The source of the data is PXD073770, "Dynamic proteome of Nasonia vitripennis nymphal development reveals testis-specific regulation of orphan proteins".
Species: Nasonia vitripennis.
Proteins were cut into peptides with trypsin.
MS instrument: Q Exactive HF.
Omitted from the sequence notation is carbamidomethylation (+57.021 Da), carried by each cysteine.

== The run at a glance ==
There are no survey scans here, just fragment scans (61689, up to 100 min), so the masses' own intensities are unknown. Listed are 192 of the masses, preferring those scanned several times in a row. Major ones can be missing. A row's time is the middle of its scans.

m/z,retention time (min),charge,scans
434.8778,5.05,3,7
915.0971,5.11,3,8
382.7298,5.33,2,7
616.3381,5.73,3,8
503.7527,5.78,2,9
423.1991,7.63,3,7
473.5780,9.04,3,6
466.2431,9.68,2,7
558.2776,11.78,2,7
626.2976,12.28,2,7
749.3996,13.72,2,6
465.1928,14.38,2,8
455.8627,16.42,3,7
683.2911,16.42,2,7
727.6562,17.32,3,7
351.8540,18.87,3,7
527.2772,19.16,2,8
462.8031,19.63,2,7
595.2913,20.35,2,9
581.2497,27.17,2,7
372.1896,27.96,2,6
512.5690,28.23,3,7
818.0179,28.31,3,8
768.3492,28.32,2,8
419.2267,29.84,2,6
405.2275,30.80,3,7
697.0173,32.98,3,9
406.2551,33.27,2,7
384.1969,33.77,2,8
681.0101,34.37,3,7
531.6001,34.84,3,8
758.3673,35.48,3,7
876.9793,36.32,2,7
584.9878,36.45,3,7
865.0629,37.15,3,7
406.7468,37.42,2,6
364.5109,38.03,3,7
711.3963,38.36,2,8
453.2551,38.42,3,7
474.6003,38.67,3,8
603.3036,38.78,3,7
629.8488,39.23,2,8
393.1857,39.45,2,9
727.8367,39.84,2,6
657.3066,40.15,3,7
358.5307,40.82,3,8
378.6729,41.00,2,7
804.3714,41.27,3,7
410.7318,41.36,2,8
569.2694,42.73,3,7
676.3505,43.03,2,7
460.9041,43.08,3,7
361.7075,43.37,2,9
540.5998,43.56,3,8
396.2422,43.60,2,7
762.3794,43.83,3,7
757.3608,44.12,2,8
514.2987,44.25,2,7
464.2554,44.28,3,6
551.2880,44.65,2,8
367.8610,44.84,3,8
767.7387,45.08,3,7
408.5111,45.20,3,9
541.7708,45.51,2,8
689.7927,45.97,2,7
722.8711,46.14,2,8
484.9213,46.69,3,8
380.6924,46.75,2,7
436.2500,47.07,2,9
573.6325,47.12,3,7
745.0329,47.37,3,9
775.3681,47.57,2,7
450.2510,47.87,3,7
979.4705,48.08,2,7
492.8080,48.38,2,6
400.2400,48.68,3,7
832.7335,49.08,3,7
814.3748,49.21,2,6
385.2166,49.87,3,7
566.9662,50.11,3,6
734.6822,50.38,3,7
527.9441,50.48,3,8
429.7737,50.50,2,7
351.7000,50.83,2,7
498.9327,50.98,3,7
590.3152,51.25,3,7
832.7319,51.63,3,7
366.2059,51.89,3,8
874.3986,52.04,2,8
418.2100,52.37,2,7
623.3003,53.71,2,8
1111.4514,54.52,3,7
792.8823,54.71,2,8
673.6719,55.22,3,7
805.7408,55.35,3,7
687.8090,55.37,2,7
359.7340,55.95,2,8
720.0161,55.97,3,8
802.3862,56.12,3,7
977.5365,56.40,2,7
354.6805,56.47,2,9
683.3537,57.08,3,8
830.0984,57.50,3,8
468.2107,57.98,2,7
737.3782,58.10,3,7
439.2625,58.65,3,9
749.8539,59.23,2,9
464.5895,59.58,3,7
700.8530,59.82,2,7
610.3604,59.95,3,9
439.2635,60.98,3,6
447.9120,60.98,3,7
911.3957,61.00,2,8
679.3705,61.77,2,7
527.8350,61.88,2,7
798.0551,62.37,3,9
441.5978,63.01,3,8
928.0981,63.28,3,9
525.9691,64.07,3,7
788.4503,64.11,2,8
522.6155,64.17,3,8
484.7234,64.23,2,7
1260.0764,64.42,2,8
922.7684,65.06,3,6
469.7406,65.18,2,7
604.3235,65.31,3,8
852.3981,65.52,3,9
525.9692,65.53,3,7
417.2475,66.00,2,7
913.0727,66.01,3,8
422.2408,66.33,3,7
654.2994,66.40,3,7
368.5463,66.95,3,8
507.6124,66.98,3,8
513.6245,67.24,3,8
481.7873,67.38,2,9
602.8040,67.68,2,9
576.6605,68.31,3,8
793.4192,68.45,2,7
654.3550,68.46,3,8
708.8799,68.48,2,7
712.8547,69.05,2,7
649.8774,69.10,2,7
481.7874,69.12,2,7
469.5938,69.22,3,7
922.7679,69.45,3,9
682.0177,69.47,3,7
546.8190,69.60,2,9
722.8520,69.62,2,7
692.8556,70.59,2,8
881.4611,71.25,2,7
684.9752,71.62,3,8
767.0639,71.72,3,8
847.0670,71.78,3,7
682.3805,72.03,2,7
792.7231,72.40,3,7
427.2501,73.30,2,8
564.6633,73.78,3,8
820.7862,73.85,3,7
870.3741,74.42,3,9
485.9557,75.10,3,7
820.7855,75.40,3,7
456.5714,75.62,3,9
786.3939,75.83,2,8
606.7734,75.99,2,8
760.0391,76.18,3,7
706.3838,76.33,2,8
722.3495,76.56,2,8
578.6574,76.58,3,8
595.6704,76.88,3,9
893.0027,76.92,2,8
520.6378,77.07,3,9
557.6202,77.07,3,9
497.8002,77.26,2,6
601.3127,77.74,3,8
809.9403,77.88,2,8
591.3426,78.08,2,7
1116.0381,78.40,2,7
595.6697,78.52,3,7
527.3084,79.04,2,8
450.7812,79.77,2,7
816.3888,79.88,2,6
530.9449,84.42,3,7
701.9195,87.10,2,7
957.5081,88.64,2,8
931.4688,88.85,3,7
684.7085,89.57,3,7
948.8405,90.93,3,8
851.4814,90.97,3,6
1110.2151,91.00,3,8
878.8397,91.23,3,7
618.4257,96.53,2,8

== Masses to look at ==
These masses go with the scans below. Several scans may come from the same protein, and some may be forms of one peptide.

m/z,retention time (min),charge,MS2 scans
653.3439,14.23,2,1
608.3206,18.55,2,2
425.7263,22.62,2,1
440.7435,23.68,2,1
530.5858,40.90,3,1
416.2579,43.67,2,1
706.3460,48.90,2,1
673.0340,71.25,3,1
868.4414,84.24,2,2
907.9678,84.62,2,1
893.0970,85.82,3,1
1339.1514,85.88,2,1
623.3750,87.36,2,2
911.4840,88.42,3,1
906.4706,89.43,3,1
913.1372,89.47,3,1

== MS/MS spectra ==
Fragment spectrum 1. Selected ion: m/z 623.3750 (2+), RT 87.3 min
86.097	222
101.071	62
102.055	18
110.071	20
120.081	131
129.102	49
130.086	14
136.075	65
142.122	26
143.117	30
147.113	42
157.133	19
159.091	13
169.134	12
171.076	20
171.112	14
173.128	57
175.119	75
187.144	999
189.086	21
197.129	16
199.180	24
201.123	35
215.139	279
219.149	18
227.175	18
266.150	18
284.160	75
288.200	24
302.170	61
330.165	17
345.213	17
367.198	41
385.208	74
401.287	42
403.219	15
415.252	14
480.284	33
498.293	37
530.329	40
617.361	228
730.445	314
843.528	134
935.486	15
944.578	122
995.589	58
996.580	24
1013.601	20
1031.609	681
Top candidate: TISTLISELLR
Estimated probability: 99%
Competing matches: none
Fragment matches: 86.097 imm L/I, 102.055 imm E, 171.076 int. ST-H2O, 173.128 int. IS-CO, 175.119 y1, 187.144 a2, 189.086 int. ST, 197.129 b2-H2O, 199.180 int. LI-CO, 201.123 int. IS, 215.139 b2, 227.175 int. LI, 284.160 b3-H2O, 288.200 y2, 302.170 b3, 330.165 int. ISE, 385.208 b4-H2O, 401.287 y3, 403.219 b4, 415.252 int. ISTL, 498.293 b5-H2O, 530.329 y4, 617.361 y5, 730.445 y6, 843.528 y7, 944.578 y8, 1013.601 y9-H2O, 1031.609 y9

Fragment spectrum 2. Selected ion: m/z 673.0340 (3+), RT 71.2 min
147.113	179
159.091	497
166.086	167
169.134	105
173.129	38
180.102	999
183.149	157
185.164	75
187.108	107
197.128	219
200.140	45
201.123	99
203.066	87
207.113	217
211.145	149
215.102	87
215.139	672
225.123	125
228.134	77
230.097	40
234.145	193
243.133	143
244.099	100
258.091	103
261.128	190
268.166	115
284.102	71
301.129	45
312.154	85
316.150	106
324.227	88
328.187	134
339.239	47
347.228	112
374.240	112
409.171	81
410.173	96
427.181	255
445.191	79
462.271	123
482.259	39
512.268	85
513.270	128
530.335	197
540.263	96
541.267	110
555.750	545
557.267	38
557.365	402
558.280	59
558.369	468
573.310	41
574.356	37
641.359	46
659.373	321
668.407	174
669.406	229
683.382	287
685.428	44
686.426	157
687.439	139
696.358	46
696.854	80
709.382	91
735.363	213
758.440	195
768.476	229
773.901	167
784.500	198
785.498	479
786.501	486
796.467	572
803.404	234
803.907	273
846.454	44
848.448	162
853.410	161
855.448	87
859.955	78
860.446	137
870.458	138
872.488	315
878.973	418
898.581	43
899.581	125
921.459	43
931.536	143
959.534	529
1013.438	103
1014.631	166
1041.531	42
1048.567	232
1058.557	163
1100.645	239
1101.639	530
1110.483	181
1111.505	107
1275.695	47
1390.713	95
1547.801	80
Top candidate: RPTLASGIYWNVEGVNIK
Estimated probability: 99%
Competing matches: none
Fragment matches: 147.113 y1, 159.091 imm W, 374.240 y3, 530.335 y5, 573.310 b10^2, 641.359 y6-H2O, 659.373 y6, 683.382 b7, 758.440 y7, 768.476 a8, 796.467 b8, 855.448 y8-NH3, 870.458 b16-H2O^2, 872.488 y8, 931.536 a9, 959.534 b9, 1041.531 y9-NH3, 1058.557 y9

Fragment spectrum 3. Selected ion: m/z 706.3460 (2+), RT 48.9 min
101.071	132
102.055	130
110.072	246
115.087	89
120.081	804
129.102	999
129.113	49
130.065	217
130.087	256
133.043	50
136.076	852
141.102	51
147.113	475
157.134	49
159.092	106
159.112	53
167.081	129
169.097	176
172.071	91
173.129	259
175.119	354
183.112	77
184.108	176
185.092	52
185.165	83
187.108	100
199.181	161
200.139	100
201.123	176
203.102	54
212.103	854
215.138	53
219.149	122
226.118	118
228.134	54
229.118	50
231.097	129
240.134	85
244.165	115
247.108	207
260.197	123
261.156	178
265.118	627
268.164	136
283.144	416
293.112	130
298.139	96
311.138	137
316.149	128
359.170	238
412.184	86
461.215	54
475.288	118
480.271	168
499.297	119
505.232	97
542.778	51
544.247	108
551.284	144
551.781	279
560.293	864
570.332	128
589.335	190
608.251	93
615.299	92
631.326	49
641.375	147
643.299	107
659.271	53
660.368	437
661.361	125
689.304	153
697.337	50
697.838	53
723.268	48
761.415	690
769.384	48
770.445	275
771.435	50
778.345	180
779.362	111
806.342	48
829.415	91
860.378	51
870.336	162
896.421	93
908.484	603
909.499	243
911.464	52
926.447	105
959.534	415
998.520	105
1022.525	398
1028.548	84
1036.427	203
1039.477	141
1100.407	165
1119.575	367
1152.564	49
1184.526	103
Top candidate: EYPNFTANSGAIK
Estimated probability: 99%
Competing matches: none
Fragment matches: 102.055 a1, 120.081 imm F, 129.102 y1-H2O, 130.087 y1-NH3, 136.076 imm Y, 147.113 y1, 260.197 y2, 265.118 a2, 293.112 b2, 359.170 int. PNF, 475.288 y5, 551.284 y11-H2O^2, 551.781 y11-NH3^2, 560.293 y11^2, 589.335 y6, 660.368 y7, 697.337 parent-H2O^2, 697.838 parent-NH3^2, 761.415 y8, 806.342 b7-NH3, 908.484 y9, 1022.525 y10, 1119.575 y11

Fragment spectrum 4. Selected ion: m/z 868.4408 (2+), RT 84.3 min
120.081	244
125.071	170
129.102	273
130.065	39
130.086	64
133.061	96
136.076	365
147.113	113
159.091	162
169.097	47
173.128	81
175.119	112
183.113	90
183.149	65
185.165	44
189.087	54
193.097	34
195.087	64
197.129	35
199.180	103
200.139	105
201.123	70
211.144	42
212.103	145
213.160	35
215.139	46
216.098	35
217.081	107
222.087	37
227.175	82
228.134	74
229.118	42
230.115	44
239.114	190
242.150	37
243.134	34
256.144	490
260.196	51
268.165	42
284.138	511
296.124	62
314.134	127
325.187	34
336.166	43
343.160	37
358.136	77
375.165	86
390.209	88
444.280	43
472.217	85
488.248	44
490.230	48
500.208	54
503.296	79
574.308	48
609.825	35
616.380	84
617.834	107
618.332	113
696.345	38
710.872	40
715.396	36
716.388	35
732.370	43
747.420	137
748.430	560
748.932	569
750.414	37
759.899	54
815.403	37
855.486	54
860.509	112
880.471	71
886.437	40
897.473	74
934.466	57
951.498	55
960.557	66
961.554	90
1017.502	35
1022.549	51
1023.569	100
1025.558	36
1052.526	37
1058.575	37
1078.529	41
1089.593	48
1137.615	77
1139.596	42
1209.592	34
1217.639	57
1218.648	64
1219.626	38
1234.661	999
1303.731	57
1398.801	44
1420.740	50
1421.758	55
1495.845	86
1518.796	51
Top candidate: SEPWPNYLMIISQR at M+2
Estimated probability: 99%
Competing matches: none
Fragment matches: 136.076 imm Y, 159.091 imm W, 175.119 y1, 189.087 a2, 217.081 b2, 296.124 b3-H2O, 314.134 b3, 375.165 int. PNY, 390.209 y3, 472.217 a4, 488.248 int. PNYL, 500.208 b4, 503.296 y4, 616.380 y5, 617.834 y10^2, 618.332 y10^2+i, 710.872 y11^2, 732.370 int. PNYLMI, 747.420 y6, 748.430 y6+i, 815.403 y13-NH3^2, 860.509 y7, 1023.569 y8, 1137.615 y9, 1217.639 y10-NH3, 1218.648 y10-NH3+i, 1234.661 y10, 1420.740 y11

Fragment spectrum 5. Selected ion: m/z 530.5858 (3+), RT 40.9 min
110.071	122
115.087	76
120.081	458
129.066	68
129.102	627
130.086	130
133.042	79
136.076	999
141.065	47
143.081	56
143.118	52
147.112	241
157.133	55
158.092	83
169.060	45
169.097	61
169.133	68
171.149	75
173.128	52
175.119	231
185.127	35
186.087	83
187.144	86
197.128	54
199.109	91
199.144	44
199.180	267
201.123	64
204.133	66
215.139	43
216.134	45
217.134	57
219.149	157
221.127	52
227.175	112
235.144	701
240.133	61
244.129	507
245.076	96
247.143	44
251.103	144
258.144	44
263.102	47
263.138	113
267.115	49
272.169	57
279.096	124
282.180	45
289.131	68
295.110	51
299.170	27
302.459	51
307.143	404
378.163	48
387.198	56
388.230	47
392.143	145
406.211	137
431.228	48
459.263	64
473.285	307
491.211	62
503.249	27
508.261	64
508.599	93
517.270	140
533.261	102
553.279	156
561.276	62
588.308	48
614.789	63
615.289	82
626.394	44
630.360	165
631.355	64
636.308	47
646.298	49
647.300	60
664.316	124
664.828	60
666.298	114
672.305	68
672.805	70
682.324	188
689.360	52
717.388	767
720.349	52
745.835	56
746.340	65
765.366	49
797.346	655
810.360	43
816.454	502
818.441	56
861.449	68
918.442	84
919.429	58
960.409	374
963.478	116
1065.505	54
Top candidate: VFDYFDNKYGHGK
Estimated probability: 99%
Competing matches: none
Fragment matches: 110.071 imm H, 120.081 imm F, 129.102 y1-H2O, 130.086 y1-NH3, 136.076 imm Y, 147.112 y1, 204.133 y2, 219.149 a2, 247.143 b2, 533.261 y9^2, 561.276 y5, 614.789 y10^2, 615.289 y10^2+i, 672.305 b5, 745.835 y12^2, 746.340 y12^2+i, 918.442 y8, 1065.505 y9
Probably co-isolated: NAIEKLDDTELNGR, 3+, precursor 529.94. Ions: 175.119 y1, 186.087 b2, 299.170 b3, 459.263 y4, 588.308 y5, 689.360 y6

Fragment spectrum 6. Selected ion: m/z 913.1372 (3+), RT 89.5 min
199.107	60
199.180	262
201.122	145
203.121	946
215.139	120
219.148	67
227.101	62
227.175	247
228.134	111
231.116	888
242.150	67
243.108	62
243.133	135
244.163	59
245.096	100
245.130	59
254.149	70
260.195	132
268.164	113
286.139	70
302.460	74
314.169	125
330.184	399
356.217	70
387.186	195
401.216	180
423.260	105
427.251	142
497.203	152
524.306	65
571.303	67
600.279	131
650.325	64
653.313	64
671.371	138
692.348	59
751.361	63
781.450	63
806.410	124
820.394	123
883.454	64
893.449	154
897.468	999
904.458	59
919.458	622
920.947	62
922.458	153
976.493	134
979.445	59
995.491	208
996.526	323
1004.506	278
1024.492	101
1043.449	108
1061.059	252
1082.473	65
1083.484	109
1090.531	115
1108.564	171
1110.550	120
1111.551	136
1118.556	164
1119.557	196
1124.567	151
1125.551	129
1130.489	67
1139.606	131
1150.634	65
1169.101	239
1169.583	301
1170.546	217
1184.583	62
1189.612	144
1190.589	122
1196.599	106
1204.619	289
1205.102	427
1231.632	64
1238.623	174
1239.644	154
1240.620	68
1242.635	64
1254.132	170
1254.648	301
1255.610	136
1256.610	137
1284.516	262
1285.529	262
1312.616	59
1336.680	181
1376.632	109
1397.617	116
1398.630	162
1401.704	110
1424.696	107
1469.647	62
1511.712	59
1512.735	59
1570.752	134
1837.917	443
Top candidate: unidentified

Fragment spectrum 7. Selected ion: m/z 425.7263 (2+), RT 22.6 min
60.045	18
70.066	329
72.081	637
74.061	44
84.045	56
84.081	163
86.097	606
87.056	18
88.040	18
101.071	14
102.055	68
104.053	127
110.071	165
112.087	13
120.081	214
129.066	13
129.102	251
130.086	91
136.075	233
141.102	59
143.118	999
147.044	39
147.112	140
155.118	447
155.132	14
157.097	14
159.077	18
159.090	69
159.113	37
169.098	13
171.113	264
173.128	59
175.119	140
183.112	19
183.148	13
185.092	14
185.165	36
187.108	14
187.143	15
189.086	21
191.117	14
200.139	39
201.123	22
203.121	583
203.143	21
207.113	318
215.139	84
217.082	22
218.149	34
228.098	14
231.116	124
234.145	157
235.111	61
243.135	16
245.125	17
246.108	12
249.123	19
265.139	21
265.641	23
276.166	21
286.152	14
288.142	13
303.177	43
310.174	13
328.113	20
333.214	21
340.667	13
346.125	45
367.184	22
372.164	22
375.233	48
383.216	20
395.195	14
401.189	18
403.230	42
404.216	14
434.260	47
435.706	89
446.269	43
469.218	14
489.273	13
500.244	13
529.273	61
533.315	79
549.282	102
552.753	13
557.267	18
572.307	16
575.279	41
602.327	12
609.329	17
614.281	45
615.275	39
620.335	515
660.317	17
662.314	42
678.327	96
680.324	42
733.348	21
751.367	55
Top candidate: VMSSALSR
Estimated probability: 95%
Competing matches: none
Fragment matches: 60.045 imm S, 72.081 imm V, 86.097 imm L/I, 104.053 imm M, 112.087 imm R-NH3, 175.119 y1, 203.121 a2, 228.098 int. SSA-H2O, 231.116 b2, 245.125 y2-NH3, 246.108 int. SSA, 367.184 y7-H2O^2, 375.233 y3, 446.269 y4, 602.327 y6-H2O, 620.335 y6, 751.367 y7

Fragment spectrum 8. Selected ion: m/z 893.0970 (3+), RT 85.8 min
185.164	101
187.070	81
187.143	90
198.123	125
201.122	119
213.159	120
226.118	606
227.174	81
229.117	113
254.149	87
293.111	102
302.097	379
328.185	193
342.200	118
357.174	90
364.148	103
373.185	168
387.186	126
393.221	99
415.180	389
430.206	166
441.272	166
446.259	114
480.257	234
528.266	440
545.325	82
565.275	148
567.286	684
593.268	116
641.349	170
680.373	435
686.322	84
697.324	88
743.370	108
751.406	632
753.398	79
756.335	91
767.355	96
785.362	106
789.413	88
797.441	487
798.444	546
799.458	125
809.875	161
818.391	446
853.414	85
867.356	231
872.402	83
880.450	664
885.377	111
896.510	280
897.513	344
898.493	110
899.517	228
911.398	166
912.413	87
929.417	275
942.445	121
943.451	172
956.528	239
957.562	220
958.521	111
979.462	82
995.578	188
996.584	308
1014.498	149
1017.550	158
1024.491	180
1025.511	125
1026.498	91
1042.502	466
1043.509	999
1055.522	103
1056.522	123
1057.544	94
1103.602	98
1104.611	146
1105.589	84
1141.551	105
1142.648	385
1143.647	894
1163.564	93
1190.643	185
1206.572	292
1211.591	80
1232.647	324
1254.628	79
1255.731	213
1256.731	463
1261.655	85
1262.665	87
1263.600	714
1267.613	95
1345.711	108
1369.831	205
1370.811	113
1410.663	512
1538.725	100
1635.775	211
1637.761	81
Top candidate: LGAEVDEASGIPQFGYYEAISSFAR
Estimated probability: 99%
Competing matches: none
Fragment matches: 357.174 int. GAEV, 364.148 int. YEA, 373.185 int. PQF, 393.221 y3, 415.180 int. AEVD, 430.206 int. PQFG, 480.257 y4, 567.286 y5, 593.268 int. PQFGY, 680.373 y6, 697.324 y12-NH3^2, 751.406 y7, 756.335 int. PQFGYY, 767.355 b8-H2O, 785.362 b8, 809.875 y14-NH3^2, 818.391 y14^2, 872.402 b9, 880.450 y8, 911.398 b10-H2O, 929.417 b10, 1024.491 b11-H2O, 1025.511 y9-H2O, 1042.502 b11, 1043.509 y9, 1206.572 y10, 1263.600 y11, 1267.613 b13, 1410.663 y12, 1538.725 y13, 1635.775 y14

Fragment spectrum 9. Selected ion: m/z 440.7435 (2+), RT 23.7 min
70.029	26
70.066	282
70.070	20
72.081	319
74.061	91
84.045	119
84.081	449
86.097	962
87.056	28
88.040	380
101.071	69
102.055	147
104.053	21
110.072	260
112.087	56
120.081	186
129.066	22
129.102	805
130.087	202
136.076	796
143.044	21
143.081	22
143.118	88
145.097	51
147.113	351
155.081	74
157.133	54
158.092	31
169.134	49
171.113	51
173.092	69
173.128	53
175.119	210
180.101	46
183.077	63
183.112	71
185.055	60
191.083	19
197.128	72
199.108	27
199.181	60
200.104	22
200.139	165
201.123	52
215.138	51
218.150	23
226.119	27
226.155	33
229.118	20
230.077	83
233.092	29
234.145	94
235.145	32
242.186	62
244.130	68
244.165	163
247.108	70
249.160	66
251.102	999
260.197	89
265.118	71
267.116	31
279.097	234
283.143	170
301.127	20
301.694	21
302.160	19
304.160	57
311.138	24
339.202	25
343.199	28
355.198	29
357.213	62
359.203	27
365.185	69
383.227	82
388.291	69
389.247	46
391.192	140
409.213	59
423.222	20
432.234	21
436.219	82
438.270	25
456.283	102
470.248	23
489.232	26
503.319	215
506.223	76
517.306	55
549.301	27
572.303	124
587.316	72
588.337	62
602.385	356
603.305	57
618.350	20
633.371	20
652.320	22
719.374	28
Top candidate: DYVDKIK
Estimated probability: 99%
Competing matches: none
Fragment matches: 72.081 imm V, 84.081 imm K-NH3, 86.097 imm L/I, 88.040 a1, 129.102 y1-H2O, 130.087 y1-NH3, 136.076 imm Y, 147.113 y1, 242.186 y2-H2O, 244.130 int. DK, 251.102 a2, 260.197 y2, 279.097 b2, 301.694 y5^2, 343.199 int. VDK, 357.213 int. DKI, 383.227 y6^2, 388.291 y3, 432.234 parent-NH3^2, 456.283 int. VDKI, 503.319 y4, 602.385 y5

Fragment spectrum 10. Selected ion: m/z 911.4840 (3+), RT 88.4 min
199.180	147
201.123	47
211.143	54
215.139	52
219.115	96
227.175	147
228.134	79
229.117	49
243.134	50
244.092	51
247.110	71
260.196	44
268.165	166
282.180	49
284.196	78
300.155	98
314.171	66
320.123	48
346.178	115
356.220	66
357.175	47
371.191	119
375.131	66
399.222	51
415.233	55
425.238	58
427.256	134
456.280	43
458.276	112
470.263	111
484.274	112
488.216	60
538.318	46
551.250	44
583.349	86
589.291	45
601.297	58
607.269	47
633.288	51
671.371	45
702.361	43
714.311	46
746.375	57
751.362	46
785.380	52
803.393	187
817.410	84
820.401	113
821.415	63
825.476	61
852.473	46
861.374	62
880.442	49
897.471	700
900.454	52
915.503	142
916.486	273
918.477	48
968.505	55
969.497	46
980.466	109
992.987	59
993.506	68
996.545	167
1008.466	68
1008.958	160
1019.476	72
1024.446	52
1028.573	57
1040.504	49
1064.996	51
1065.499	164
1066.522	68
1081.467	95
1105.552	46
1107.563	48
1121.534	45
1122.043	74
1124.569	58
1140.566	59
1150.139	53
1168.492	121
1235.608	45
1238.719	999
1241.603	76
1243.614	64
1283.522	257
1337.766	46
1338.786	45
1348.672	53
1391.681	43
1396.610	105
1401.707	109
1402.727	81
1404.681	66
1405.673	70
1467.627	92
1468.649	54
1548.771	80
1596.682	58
Top candidate: M(ox)VVATDLGIPAVFYNQVPEFTYLK at M+1
Estimated probability: 90%
Competing matches: none
Fragment matches: 219.115 a2, 247.110 b2, 260.196 y2, 268.165 int. GIP, 282.180 b3-CH4SO, 284.196 int. LGI, 346.178 b3, 399.222 int. DLGI, 415.233 int. PAVF, 633.288 b6, 671.371 y5, 746.375 b7, 751.362 int. PEFTYL, 785.380 b8-H2O, 803.393 b8, 880.442 y7-NH3, 897.471 y7, 916.486 b9, 993.506 y17^2, 996.545 y8, 1107.563 y19^2, 1401.707 y11, 1548.771 y12

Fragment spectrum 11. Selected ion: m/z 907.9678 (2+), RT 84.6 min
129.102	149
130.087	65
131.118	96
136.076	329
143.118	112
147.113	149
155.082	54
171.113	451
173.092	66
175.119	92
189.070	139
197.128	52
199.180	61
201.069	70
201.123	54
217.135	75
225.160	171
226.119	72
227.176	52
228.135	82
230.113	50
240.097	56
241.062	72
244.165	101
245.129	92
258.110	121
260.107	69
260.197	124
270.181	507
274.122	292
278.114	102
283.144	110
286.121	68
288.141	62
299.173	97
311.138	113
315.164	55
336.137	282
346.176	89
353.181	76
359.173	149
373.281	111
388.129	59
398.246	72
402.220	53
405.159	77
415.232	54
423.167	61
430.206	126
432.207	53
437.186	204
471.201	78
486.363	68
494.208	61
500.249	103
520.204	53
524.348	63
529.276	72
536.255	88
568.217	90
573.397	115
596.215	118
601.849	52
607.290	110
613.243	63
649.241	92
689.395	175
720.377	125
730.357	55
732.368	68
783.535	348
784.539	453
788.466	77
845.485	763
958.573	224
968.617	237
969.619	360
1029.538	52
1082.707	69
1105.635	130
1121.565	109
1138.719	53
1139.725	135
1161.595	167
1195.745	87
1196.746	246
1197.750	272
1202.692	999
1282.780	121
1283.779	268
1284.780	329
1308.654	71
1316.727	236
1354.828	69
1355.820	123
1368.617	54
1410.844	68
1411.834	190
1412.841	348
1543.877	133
Top candidate: MGFYNPFIGVTQSVVR
Estimated probability: 99%
Competing matches: none
Fragment matches: 136.076 imm Y, 175.119 y1, 189.070 b2, 270.181 int. IGV, 315.164 int. QSV, 336.137 b3, 359.173 int. NPF, 415.232 int. PFIG, 596.215 b5-NH3, 601.849 y11^2, 613.243 b5, 689.395 y6, 788.466 y7, 845.485 y8, 958.573 y9, 1105.635 y10, 1202.692 y11, 1316.727 y12

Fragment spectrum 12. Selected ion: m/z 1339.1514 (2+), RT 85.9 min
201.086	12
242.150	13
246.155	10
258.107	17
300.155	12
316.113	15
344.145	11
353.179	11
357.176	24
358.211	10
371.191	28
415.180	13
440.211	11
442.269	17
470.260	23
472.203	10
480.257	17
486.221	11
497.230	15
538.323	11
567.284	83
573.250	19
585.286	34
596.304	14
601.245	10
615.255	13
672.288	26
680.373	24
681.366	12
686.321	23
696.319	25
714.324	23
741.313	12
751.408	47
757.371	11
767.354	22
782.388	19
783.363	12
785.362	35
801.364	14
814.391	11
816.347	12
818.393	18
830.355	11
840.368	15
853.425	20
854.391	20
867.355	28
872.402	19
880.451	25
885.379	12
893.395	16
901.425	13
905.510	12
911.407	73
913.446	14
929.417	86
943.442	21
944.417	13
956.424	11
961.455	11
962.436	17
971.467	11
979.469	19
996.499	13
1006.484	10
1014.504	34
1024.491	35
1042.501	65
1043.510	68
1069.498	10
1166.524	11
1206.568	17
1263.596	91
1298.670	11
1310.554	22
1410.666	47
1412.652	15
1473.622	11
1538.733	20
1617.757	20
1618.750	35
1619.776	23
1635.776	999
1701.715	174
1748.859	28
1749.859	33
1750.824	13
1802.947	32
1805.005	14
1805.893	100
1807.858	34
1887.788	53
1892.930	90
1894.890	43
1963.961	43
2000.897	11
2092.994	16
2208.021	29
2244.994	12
Same neutral mass as scan 8, in a different charge state and at about the same time. Recurring here: that scan's y8, y9, y10, y11, y12, y13, y14 and y14^2.
Top candidate: LGAEVDEASGIPQFGYYEAISSFAR
Estimated probability: 90%
Competing matches: none
Fragment matches: 201.086 int. AE, 242.150 b3, 246.155 y2, 258.107 int. GAE, 300.155 int. AEV, 316.113 int. DEA, 344.145 int. EVD, 353.179 b4-H2O, 357.176 int. GAEV, 371.191 b4, 415.180 int. AEVD, 470.260 b5, 480.257 y4, 567.284 y5, 585.286 b6, 680.373 y6, 696.319 b7-H2O, 714.324 b7, 751.408 y7, 757.371 a8, 767.354 b8-H2O, 785.362 b8, 818.393 y14^2, 854.391 b9-H2O, 872.402 b9, 880.451 y8, 901.425 a10, 911.407 b10-H2O, 929.417 b10, 1014.504 a11, 1024.491 b11-H2O, 1042.501 b11, 1043.510 y9, 1206.568 y10, 1263.596 y11, 1410.666 y12, 1538.733 y13, 1617.757 b16-NH3, 1618.750 y14-NH3, 1635.776 y14, 1748.859 y15, 1749.859 y15+i, 1805.893 y16, 1892.930 y17, 1963.961 y18, 2092.994 y19, 2208.021 y20

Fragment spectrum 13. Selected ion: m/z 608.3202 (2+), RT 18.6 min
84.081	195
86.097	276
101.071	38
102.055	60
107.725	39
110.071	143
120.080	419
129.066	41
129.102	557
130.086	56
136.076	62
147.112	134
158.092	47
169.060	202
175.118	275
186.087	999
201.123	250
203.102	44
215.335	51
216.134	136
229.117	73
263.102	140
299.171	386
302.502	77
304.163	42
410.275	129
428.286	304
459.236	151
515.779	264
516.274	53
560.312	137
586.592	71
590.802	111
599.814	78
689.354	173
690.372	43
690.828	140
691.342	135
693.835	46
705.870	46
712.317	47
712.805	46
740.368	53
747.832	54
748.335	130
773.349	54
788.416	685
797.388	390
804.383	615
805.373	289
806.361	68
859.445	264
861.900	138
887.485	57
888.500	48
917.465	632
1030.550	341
Top candidate: GQLLDEQKER
Estimated probability: 99%
Competing matches: none
Fragment matches: 84.081 imm K-NH3, 86.097 imm L/I, 101.071 imm Q, 102.055 imm E, 158.092 a2, 169.060 b2-NH3, 175.118 y1, 186.087 b2, 201.123 int. LD-CO, 229.117 int. LD, 299.171 b3, 304.163 y2, 459.236 y7^2, 515.779 y8^2, 560.312 y4, 689.354 y5, 804.383 y6, 917.465 y7, 1030.550 y8

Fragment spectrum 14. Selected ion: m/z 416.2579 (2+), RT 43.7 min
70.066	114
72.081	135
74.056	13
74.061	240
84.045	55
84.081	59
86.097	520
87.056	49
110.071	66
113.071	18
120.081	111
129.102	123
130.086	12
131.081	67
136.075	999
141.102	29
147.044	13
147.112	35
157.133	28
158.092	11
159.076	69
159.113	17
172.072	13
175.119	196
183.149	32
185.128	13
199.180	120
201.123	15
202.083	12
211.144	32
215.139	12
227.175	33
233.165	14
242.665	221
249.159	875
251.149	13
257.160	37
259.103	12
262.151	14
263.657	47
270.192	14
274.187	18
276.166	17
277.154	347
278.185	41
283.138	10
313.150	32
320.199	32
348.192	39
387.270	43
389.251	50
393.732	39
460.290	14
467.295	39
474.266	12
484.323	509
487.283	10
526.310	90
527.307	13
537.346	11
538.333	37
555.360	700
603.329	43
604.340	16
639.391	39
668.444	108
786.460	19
Top candidate: YLAPIVR
Estimated probability: 99%
Competing matches: none
Fragment matches: 70.066 imm P, 72.081 imm V, 86.097 imm L/I, 136.075 imm Y, 157.133 int. LA-CO, 158.092 y1-NH3, 175.119 y1, 183.149 int. PI-CO, 185.128 int. LA, 211.144 int. PI, 242.665 y4^2, 249.159 a2, 257.160 y2-NH3, 274.187 y2, 277.154 b2, 278.185 y5^2, 320.199 a3, 348.192 b3, 387.270 y3, 467.295 y4-NH3, 484.323 y4, 538.333 y5-NH3, 555.360 y5, 639.391 b6-H2O, 668.444 y6

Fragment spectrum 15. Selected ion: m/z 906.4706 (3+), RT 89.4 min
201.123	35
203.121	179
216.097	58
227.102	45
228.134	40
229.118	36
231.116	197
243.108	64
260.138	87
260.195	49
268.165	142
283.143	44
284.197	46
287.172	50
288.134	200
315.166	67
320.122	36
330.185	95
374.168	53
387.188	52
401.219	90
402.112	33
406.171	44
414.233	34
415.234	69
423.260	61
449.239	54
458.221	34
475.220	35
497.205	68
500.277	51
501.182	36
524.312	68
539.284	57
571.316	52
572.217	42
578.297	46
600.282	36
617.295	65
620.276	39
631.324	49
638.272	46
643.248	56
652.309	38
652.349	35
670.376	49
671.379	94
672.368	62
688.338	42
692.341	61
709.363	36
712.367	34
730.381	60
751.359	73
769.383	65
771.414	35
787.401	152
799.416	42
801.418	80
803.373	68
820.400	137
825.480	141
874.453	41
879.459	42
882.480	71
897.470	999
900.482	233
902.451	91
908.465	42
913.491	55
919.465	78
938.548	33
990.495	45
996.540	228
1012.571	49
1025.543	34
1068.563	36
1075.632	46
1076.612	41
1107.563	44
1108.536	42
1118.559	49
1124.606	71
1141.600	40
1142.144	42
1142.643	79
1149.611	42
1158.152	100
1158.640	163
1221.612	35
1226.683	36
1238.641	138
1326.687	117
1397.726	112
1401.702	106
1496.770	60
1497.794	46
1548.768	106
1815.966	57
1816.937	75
Top candidate: MVVATDLGIPAVFYNQVPEFTYLK at M+2
Estimated probability: 99%
Competing matches: none
Fragment matches: 201.123 int. DL-CO, 203.121 a2, 227.102 int. PE, 228.134 int. QV, 229.118 int. DL, 231.116 b2, 243.108 int. NQ, 260.195 y2, 268.165 int. GIP, 284.197 int. LGI, 330.185 b3, 374.168 int. PEF, 387.188 int. VATD, 401.219 b4, 406.171 int. YNQ, 415.234 int. PAVF, 423.260 y3, 449.239 y7^2, 475.220 int. PEFT, 524.312 y4, 578.297 int. PAVFY, 617.295 b6, 671.379 y5, 692.341 y11-H2O^2, 712.367 b7-H2O, 730.381 b7, 769.383 b8-H2O, 787.401 b8, 879.459 y7-H2O, 882.480 b9-H2O, 897.470 y7, 900.482 b9, 908.465 y15^2, 996.540 y8, 1068.563 b11, 1107.563 y19^2, 1124.606 y9, 1221.612 y10-NH3, 1238.641 y10, 1401.702 y11, 1548.768 y12

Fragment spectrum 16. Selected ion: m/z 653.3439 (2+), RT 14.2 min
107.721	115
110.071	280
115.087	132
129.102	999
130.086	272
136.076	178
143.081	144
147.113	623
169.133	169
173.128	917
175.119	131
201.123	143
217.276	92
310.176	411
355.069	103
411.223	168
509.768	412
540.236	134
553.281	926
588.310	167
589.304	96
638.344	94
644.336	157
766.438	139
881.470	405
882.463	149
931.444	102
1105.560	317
Top candidate: SISHDKNLTYK
Estimated probability: 99%
Competing matches: none
Fragment matches: 110.071 imm H, 129.102 y1-H2O, 130.086 y1-NH3, 136.076 imm Y, 147.113 y1, 173.128 a2, 201.123 b2, 310.176 y2, 411.223 y3, 509.768 y8^2, 540.236 b5, 553.281 y9^2, 638.344 y5, 644.336 parent-H2O^2, 766.438 y6, 881.470 y7, 1105.560 y9

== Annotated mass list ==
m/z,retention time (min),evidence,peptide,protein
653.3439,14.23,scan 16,SISHDKNLTYK,Vitellogenin domain-containing protein (A0A7M7G7H4)
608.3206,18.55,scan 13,GQLLDEQKER,Vitellogenin domain-containing protein (A0A7M7G7H4)
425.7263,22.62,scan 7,VMSSALSR,Vitellogenin domain-containing protein (A0A7M7G7H4)
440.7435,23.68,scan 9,DYVDKIK,Vitellogenin domain-containing protein (A0A7M7G7H4)
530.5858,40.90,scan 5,VFDYFDNKYGHGK,Vitellogenin domain-containing protein (A0A7M7G7H4)
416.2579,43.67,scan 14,YLAPIVR,Vitellogenin domain-containing protein (A0A7M7G7H4)
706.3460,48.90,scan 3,EYPNFTANSGAIK,Vitellogenin domain-containing protein (A0A7M7G7H4)
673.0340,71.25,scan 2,RPTLASGIYWNVEGVNIK,Vitellogenin domain-containing protein (A0A7M7G7H4)
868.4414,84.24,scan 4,SEPWPNYLMIISQR at M+2,Vitellogenin domain-containing protein (A0A7M7G7H4)
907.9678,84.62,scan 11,MGFYNPFIGVTQSVVR,Vitellogenin domain-containing protein (A0A7M7G7H4)
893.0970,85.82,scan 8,LGAEVDEASGIPQFGYYEAISSFAR,Vitellogenin domain-containing protein (A0A7M7G7H4)
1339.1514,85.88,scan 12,LGAEVDEASGIPQFGYYEAISSFAR,Vitellogenin domain-containing protein (A0A7M7G7H4)
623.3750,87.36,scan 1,TISTLISELLR,Vitellogenin domain-containing protein (A0A7M7G7H4)
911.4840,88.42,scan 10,M(ox)VVATDLGIPAVFYNQVPEFTYLK at M+1,Vitellogenin domain-containing protein (A0A7M7G7H4)
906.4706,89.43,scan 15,MVVATDLGIPAVFYNQVPEFTYLK at M+2,Vitellogenin domain-containing protein (A0A7M7G7H4)
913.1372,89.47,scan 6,no label,-

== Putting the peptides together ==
- Scans 1, 2, 3, 4, 5, 7, 8, 9, 10, 11, 12, 13, 14, 15 and 16: 13 peptides of Vitellogenin domain-containing protein (A0A7M7G7H4). These scans cover residues 546-552, 580-590, 678-685, 688-700, 704-757, 822-828, 853-876, 906-921, 1046-1059, 1164-1176 and 1208-1217 of its 1525 residues.